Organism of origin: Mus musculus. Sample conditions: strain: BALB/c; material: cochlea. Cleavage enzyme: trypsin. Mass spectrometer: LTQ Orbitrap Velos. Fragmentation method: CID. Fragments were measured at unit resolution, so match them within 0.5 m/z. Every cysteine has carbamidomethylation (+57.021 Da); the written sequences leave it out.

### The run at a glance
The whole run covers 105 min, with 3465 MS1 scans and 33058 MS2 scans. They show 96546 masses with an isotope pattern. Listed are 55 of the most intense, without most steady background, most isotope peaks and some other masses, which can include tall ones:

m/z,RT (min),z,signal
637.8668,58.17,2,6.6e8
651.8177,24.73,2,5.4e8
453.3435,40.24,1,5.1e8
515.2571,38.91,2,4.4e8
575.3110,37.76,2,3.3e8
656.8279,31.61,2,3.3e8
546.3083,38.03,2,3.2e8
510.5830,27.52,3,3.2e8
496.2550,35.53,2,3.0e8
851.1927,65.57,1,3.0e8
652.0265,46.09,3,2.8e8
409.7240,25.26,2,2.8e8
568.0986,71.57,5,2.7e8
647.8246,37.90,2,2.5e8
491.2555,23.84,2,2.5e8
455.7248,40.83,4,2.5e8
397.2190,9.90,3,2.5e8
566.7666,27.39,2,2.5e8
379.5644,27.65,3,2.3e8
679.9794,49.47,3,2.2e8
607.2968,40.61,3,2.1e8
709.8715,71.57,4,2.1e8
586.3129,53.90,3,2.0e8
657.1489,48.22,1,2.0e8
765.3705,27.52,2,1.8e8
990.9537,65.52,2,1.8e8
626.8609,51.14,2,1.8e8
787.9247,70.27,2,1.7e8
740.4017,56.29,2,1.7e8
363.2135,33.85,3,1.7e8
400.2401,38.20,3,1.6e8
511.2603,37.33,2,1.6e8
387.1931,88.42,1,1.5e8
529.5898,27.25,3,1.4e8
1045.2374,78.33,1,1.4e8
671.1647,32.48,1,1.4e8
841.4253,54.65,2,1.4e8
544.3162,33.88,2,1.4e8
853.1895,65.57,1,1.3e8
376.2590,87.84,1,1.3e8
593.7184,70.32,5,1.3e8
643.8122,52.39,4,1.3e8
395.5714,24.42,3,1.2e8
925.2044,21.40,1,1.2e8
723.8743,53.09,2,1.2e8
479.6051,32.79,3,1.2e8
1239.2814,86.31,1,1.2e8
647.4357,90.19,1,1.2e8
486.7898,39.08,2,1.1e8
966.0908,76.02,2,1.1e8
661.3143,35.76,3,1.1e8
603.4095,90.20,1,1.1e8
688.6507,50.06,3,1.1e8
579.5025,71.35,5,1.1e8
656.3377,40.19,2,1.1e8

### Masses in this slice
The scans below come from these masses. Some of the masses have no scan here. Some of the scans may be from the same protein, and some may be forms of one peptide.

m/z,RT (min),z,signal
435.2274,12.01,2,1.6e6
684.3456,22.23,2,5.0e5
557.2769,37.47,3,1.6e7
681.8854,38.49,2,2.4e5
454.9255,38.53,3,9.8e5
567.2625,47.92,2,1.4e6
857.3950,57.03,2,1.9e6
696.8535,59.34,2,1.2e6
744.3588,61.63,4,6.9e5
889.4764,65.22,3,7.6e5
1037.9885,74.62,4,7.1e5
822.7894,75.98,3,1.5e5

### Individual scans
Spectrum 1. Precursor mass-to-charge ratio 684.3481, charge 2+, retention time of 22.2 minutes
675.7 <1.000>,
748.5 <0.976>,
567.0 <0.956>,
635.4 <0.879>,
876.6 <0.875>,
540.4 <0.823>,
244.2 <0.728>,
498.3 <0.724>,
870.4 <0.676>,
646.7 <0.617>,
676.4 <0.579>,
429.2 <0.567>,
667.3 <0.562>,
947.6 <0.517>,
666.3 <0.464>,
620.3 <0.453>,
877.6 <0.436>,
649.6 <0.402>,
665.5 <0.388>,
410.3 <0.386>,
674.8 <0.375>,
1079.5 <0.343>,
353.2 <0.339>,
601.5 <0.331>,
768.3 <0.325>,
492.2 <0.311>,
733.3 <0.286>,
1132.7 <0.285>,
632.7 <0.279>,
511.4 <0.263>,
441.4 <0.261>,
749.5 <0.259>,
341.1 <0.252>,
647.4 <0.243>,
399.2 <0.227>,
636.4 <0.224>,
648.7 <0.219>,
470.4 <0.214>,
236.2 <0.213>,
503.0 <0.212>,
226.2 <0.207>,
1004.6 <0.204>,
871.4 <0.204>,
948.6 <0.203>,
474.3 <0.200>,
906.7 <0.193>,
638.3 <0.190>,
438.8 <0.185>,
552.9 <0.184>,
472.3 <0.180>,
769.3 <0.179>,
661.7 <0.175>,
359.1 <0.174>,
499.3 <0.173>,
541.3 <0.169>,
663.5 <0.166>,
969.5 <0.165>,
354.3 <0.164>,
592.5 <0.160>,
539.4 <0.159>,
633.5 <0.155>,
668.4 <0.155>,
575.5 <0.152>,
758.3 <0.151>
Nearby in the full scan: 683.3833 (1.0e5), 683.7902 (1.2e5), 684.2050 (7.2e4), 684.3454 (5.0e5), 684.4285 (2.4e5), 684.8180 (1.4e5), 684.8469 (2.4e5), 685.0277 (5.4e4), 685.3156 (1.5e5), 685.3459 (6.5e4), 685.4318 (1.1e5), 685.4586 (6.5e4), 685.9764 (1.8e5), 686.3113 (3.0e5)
Possible sequences:
1. REIVHIQAGQCG | weak
2. REIVHLQAGQCG | weak
From: Tubulin beta-5 chain (Tubb5, P99024) (or a close relative)
Explained peaks for the leading candidate:
* 675.7 = p-H2O++
* 748.5 = b6
* 567.0 = b10++
* 635.4 = b5
* 876.6 = b7
* 498.3 = b4
* 870.4 = y8
* 947.6 = b8
* 620.3 = y6
* 877.6 = b7 iso1
* 492.2 = y5
* 733.3 = y7
* 1132.7 = b10
* 749.5 = b6 iso1
* 399.2 = b3
* 636.4 = b5 iso1
* 470.4 = a4
* 236.2 = y2
* 503.0 = b9++
* 1004.6 = b9
* 871.4 = y8 iso1
* 948.6 = b8 iso1
* 474.3 = b8++ or y5-H2O
* 438.8 = b7++
* 499.3 = b4 iso1
* 969.5 = y9

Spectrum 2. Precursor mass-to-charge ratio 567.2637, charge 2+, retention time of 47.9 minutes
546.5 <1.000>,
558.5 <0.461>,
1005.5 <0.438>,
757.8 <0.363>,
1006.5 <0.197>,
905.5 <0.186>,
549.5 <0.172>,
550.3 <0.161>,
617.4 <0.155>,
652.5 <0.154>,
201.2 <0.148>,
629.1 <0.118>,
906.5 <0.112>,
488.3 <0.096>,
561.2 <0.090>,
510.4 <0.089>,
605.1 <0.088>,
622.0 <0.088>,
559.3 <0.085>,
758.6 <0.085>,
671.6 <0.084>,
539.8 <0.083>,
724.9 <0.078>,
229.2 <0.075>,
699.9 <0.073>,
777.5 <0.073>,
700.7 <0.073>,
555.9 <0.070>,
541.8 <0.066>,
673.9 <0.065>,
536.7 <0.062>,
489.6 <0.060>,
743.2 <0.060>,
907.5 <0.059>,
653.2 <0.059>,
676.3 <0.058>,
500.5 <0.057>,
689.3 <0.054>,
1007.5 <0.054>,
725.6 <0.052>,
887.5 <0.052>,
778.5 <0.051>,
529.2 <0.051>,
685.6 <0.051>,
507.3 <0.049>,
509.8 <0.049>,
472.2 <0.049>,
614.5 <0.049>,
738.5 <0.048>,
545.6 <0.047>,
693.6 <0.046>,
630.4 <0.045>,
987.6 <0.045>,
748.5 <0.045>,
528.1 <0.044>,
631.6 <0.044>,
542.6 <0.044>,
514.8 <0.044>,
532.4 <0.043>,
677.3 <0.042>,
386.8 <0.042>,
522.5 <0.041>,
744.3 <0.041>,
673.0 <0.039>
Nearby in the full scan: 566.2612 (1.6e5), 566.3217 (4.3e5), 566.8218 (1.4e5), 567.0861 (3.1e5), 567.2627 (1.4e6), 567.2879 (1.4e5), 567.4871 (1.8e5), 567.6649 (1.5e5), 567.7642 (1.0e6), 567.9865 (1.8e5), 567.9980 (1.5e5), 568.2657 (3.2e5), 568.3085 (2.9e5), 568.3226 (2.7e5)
Possible sequences: unidentified

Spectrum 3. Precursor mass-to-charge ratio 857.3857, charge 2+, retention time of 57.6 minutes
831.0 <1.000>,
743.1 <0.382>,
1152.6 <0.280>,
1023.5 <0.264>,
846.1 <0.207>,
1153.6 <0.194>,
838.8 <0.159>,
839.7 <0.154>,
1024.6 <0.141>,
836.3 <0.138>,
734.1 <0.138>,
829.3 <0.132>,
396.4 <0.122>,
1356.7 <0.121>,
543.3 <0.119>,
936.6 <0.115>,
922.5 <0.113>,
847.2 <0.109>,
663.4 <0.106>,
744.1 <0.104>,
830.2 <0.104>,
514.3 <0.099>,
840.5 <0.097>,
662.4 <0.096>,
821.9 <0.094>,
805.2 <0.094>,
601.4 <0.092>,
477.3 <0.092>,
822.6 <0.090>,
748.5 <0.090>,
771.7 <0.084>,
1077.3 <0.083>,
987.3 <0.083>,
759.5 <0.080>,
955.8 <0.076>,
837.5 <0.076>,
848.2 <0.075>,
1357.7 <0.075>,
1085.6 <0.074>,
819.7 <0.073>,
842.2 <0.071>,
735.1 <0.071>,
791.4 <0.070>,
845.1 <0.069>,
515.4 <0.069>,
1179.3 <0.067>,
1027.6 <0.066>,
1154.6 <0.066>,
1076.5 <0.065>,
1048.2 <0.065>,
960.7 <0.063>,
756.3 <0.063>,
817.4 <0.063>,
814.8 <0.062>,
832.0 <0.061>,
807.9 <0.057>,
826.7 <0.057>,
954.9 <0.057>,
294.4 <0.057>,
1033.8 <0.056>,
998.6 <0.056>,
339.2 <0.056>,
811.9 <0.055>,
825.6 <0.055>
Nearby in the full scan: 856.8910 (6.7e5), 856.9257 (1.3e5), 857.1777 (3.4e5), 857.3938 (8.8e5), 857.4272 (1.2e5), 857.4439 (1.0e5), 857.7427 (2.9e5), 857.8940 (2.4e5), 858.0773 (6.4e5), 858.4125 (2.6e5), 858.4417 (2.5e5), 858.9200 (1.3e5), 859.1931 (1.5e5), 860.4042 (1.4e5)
Possible sequences:
1. EVQGFESSTFSGYFK isolated at M+1 | strong
From: Gelsolin (Gsn, P13020)
Explained peaks:
* 743.1 = y13++
* 1152.6 = y10
* 1023.5 = y9
* 1153.6 = y10 iso1
* 1024.6 = y9 iso1
* 396.4 = b4-H2O
* 1356.7 = y12
* 543.3 = b5-H2O
* 936.6 = y8
* 514.3 = y4
* 662.4 = a6
* 601.4 = y5
* 748.5 = y6
* 759.5 = b7-H2O
* 1357.7 = y12 iso1
* 294.4 = y2
* 339.2 = b3-H2O

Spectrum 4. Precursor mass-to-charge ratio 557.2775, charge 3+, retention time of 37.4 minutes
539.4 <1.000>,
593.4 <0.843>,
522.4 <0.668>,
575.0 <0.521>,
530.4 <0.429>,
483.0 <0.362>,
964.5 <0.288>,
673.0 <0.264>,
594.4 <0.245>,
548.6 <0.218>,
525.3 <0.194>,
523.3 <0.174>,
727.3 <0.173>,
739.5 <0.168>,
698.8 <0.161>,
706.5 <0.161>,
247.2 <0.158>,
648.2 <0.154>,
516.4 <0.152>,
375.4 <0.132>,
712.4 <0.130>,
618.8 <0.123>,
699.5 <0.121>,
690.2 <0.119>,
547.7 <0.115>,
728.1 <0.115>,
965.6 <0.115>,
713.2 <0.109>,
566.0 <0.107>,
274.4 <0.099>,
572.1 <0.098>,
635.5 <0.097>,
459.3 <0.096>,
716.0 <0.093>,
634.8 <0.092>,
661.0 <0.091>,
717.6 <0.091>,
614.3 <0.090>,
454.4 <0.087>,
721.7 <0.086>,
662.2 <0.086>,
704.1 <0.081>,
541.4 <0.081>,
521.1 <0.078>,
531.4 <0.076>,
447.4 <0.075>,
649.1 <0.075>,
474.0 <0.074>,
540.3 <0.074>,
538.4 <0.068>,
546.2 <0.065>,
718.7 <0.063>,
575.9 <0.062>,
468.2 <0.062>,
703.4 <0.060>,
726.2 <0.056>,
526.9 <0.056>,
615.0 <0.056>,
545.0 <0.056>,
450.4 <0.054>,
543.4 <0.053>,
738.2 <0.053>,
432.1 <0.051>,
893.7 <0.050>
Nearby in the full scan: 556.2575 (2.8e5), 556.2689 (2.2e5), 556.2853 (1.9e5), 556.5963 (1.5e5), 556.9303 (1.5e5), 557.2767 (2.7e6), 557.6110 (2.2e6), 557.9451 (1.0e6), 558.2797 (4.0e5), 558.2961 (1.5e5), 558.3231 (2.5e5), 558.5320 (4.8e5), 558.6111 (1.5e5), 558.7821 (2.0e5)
Possible sequences:
1. NHEDPLANTGVLFDK | moderate
From: Zinc finger protein 536 (Znf536, Q8K083), if the peptide is right
Explained peaks:
* 539.4 = y10++
* 593.4 = b5
* 522.4 = y4
* 575.0 = b11++
* 530.4 = y10-H2O++
* 483.0 = y9++
* 964.5 = y9
* 594.4 = b5 iso1
* 525.3 = b10++
* 523.3 = y4 iso1
* 706.5 = b6
* 516.4 = b10-H2O++
* 965.6 = y9 iso1
* 566.0 = b11-H2O++
* 447.4 = y8++
* 474.0 = y9-H2O++
* 893.7 = y8

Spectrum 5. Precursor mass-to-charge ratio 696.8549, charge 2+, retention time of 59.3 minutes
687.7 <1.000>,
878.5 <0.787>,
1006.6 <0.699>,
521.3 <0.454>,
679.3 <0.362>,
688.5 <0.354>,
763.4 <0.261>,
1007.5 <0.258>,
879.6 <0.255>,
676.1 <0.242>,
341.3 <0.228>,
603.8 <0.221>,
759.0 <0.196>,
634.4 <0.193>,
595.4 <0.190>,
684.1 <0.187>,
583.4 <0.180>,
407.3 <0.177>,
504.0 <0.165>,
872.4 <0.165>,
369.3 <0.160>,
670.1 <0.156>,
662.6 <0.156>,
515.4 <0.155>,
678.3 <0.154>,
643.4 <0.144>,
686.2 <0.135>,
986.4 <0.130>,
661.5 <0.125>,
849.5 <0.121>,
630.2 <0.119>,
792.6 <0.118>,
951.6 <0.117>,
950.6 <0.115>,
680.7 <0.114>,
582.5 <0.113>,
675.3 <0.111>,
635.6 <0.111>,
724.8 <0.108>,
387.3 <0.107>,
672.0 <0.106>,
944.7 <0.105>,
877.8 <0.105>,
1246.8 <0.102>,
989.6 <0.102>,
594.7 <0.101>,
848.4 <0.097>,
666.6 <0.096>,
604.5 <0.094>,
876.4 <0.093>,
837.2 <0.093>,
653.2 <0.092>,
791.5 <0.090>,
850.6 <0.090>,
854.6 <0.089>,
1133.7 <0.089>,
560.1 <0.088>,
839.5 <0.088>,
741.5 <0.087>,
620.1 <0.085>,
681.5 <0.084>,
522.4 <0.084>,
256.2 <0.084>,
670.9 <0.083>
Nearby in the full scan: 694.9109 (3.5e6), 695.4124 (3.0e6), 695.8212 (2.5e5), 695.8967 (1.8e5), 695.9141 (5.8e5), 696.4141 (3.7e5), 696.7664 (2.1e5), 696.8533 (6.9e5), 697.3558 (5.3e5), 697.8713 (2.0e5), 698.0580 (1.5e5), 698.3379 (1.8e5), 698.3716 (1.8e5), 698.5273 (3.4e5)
Possible sequences:
1. ADSLQDEINFLK | very strong
From: Keratin, type II cytoskeletal 7 (Krt7, Q9DCV7) (or a close relative)
Explained peaks:
* 687.7 = p-H2O++
* 878.5 = y7
* 1006.6 = y8
* 521.3 = y4
* 763.4 = y6
* 1007.5 = y8 iso1
* 879.6 = y7 iso1
* 603.8 = y10++
* 634.4 = y5
* 407.3 = y3
* 504.0 = y8++
* 872.4 = b8
* 369.3 = b4-H2O
* 515.4 = b5
* 986.4 = b9
* 661.5 = y11++
* 630.2 = b6
* 387.3 = b4
* 1246.8 = b11
* 989.6 = y8-NH3
* 1133.7 = b10
* 522.4 = y4 iso1
* 256.2 = b3-H2O

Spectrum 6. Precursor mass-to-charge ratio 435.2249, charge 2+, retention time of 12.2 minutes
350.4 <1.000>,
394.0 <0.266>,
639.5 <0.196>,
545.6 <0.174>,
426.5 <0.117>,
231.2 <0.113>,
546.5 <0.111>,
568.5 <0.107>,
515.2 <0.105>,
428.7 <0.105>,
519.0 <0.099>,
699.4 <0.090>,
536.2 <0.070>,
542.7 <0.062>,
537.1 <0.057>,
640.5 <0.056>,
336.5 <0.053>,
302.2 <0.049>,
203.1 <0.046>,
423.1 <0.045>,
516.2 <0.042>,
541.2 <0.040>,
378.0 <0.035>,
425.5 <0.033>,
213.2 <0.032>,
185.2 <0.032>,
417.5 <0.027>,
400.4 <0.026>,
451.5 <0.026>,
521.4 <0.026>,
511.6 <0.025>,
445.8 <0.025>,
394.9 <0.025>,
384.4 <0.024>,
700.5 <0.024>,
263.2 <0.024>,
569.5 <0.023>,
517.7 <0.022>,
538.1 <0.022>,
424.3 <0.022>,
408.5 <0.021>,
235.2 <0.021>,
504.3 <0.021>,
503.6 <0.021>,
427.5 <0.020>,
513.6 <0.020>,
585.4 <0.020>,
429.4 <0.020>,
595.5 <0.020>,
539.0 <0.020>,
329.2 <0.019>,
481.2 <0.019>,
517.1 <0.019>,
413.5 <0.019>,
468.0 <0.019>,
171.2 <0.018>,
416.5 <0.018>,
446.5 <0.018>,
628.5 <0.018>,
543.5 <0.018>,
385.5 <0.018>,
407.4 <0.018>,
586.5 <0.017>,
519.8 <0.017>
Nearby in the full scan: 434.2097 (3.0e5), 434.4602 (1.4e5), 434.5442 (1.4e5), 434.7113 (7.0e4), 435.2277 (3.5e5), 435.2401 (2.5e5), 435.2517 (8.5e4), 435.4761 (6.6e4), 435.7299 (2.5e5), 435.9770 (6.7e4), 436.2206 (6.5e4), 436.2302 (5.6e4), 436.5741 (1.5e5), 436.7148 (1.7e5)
Possible sequences: none found

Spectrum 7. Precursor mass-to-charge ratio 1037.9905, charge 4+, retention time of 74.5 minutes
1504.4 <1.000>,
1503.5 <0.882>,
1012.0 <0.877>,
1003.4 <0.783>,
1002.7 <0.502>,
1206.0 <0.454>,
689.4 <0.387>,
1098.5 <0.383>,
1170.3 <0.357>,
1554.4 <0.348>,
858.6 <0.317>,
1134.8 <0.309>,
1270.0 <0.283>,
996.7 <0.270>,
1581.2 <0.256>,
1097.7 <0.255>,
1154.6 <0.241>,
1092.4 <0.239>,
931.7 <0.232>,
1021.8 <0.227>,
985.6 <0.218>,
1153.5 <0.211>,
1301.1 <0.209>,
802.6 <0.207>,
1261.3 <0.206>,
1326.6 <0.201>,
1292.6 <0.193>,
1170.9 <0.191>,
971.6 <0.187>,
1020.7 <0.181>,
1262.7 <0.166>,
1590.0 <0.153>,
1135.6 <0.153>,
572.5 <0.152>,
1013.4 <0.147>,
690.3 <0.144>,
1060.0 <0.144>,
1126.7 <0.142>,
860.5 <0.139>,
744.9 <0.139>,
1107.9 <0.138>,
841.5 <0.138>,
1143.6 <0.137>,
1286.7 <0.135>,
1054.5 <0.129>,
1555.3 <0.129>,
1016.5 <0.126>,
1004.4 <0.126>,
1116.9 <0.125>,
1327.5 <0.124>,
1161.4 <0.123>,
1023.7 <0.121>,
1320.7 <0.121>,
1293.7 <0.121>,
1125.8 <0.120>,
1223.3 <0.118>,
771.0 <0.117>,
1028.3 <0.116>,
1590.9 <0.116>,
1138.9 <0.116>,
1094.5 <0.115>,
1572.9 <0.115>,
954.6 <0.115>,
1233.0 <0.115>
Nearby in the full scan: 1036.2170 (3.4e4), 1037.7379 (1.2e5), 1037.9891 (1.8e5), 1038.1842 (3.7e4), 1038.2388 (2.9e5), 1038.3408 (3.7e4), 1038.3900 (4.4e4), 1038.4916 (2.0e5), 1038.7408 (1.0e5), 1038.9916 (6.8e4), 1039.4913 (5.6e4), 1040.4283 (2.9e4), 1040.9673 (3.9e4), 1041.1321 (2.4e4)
Possible sequences:
1. ACLQNSAIIATPEQLQAAYEDGFHQ[Deamidated]CDAGWLADQTVR | moderate
From: Aggrecan core protein (Acan, Q61282), if the peptide is right
Explained peaks:
* 1503.5 = y26++
* 1206.0 = y21++
* 689.4 = y6
* 1170.3 = y20++
* 1554.4 = y27++
* 858.6 = b8
* 1134.8 = y19++
* 1270.0 = y22++
* 931.7 = y16++
* 802.6 = y7
* 1326.6 = y23++
* 971.6 = b9
* 1590.0 = y28++
* 690.3 = y6 iso1
* 1143.6 = b11
* 954.6 = b9-NH3

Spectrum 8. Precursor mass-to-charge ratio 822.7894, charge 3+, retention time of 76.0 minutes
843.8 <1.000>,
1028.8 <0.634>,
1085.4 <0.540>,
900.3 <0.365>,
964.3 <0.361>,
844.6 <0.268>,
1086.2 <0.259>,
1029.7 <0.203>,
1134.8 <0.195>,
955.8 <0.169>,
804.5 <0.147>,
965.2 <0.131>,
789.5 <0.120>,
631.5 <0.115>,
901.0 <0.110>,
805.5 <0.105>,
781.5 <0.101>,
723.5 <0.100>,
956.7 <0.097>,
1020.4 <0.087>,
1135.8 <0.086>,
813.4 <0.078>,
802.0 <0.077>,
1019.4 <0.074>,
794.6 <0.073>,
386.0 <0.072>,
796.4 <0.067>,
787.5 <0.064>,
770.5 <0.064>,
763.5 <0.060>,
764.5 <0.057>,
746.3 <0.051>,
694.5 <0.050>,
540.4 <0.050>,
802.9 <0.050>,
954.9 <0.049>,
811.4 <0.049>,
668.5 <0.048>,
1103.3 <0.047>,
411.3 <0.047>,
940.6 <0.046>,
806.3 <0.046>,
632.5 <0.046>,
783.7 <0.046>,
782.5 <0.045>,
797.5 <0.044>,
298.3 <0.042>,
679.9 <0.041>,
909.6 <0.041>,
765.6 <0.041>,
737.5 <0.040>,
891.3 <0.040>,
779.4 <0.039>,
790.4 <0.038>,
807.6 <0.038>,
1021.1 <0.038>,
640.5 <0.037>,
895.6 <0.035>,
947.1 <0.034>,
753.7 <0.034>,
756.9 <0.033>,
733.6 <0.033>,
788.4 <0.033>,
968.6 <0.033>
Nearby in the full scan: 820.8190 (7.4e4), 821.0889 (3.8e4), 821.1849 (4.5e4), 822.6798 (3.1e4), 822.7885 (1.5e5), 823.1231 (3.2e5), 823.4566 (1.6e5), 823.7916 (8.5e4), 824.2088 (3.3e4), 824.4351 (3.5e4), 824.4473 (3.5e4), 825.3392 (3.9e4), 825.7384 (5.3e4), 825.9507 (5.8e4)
Possible sequences:
1. TPVLEQLPVLDASFADLGAPTRR | strong
From: Collagen alpha-2(XI) chain (Col11a2, Q64739)
Explained peaks:
* 843.8 = y16++
* 1028.8 = y19++
* 1085.4 = y20++
* 900.3 = y17++
* 964.3 = y18++
* 1134.8 = y21++
* 789.5 = y22+++
* 631.5 = y12++
* 781.5 = b7
* 770.5 = y7
* 763.5 = b7-H2O
* 540.4 = b5
* 668.5 = b6
* 411.3 = b4
* 298.3 = b3

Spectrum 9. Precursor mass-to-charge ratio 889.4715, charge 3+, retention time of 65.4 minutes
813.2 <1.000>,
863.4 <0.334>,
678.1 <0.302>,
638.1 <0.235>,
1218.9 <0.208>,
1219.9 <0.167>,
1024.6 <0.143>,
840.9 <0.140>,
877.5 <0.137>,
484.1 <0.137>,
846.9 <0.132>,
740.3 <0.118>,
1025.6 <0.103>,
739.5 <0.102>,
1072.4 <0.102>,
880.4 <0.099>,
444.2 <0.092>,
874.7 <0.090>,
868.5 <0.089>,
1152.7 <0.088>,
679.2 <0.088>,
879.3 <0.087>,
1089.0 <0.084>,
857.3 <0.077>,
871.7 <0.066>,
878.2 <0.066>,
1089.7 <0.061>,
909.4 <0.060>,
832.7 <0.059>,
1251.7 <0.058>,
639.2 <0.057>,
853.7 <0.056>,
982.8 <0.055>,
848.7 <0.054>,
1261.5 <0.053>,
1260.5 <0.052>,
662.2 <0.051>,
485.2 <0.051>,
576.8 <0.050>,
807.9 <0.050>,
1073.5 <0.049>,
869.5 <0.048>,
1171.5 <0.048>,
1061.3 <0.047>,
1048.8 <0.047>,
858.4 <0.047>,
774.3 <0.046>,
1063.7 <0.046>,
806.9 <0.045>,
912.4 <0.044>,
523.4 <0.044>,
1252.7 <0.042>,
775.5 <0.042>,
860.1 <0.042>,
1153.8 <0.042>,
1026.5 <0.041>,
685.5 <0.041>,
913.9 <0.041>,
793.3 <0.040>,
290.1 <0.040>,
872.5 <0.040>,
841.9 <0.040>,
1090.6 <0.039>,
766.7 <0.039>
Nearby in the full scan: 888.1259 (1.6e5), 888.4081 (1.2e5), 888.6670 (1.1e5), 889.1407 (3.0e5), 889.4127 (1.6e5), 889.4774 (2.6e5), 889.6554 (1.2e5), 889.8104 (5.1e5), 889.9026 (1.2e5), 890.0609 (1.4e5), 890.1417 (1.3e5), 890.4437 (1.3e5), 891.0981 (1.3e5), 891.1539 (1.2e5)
Possible sequences: no reliable match

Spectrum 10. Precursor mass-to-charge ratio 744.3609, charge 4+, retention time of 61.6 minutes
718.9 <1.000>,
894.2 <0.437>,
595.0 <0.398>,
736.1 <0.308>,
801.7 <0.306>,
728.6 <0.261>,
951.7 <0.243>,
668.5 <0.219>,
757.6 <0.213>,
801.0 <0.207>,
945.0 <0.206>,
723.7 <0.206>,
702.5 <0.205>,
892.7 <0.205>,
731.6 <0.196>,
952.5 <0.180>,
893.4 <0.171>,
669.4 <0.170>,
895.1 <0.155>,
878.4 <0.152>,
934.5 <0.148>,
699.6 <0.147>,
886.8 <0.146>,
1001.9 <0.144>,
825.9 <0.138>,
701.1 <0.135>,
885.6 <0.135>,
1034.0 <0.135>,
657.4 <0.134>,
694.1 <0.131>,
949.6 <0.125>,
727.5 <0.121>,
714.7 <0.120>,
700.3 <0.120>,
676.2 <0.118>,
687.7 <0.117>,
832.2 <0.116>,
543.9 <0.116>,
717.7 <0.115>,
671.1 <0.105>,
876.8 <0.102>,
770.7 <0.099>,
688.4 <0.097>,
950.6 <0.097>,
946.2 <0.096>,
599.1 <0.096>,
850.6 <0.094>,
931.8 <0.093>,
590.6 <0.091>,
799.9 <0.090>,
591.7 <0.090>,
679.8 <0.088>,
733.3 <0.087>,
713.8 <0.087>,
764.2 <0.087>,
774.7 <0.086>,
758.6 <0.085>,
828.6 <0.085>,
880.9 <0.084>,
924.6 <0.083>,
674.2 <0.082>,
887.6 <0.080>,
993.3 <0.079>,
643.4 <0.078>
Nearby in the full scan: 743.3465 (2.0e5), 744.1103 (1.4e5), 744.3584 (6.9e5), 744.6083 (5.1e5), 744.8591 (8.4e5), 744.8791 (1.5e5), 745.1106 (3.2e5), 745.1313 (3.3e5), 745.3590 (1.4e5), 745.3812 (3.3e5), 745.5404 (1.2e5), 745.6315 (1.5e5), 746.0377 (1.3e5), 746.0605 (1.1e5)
Possible sequences:
1. WLKKEPGAYDWSSIVQHACELEGDR | very strong
From: Indolethylamine N-methyltransferase (Inmt, P40936)
Explained peaks:
* 894.2 = y15++
* 595.0 = b10++
* 951.7 = y16++
* 757.6 = y13++
* 801.0 = y14++
* 945.0 = b16++
* 731.6 = b12++
* 878.4 = y7
* 713.8 = y12++

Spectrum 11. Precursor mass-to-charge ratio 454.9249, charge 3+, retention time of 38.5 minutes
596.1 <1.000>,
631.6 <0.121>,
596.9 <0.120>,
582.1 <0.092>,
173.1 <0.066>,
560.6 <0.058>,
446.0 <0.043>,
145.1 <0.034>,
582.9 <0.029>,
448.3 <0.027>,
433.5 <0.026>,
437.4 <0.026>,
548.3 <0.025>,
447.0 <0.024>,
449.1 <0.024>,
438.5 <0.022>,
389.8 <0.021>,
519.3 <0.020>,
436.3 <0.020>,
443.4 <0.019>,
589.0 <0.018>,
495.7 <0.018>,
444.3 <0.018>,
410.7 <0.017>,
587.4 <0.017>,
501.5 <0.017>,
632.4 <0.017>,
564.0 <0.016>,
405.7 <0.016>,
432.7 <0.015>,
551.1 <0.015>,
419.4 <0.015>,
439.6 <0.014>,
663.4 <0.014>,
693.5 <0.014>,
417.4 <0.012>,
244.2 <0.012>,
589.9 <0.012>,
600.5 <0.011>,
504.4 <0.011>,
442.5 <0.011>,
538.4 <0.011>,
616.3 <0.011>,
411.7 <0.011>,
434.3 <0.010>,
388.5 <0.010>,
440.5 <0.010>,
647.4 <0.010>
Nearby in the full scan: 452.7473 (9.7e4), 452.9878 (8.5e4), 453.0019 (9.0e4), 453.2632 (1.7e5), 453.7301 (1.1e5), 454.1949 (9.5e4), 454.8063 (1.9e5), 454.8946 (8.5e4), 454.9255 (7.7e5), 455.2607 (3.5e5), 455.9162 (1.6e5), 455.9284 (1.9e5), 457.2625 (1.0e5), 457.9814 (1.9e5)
Possible sequences:
1. TAAENEFVLLKK | strong
From: Keratin, type II cytoskeletal 7 (Krt7, Q9DCV7) (or a close relative)
Explained peaks:
* 596.1 = y10++
* 631.6 = y11++
* 173.1 = b2
* 560.6 = y9++
* 145.1 = a2

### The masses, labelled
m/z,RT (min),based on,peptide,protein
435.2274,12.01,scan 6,not assigned,-
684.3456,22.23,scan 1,REIVHIQAGQCG (I or L uncertain),Tubb5 (or a close relative)
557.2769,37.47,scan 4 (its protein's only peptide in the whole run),NHEDPLANTGVLFDK (uncertain),"Znf536, if the peptide is right (rests on one peptide)"
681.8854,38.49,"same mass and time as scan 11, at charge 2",TAAENEFVLLKK,Krt7 (or a close relative)
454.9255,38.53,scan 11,TAAENEFVLLKK,Krt7 (or a close relative)
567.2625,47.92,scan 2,not assigned,-
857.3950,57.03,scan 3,EVQGFESSTFSGYFK isolated at M+1,Gsn
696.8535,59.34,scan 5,ADSLQDEINFLK,Krt7 (or a close relative)
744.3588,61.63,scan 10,WLKKEPGAYDWSSIVQHACELEGDR,Inmt
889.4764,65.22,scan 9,not assigned,-
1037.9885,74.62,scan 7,ACLQNSAIIATPEQLQAAYEDGFHQ[Deamidated]CDAGWLADQTVR (uncertain),"Acan, if the peptide is right"
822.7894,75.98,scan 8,TPVLEQLPVLDASFADLGAPTRR,Col11a2

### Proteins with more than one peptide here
- Scans 5 and 11: 2 peptides of Keratin, type II cytoskeletal 7 (Krt7, Q9DCV7). These scans cover residues 182-193 and 209-220 of its 457 residues. 1 of the peptides could also come from a close relative.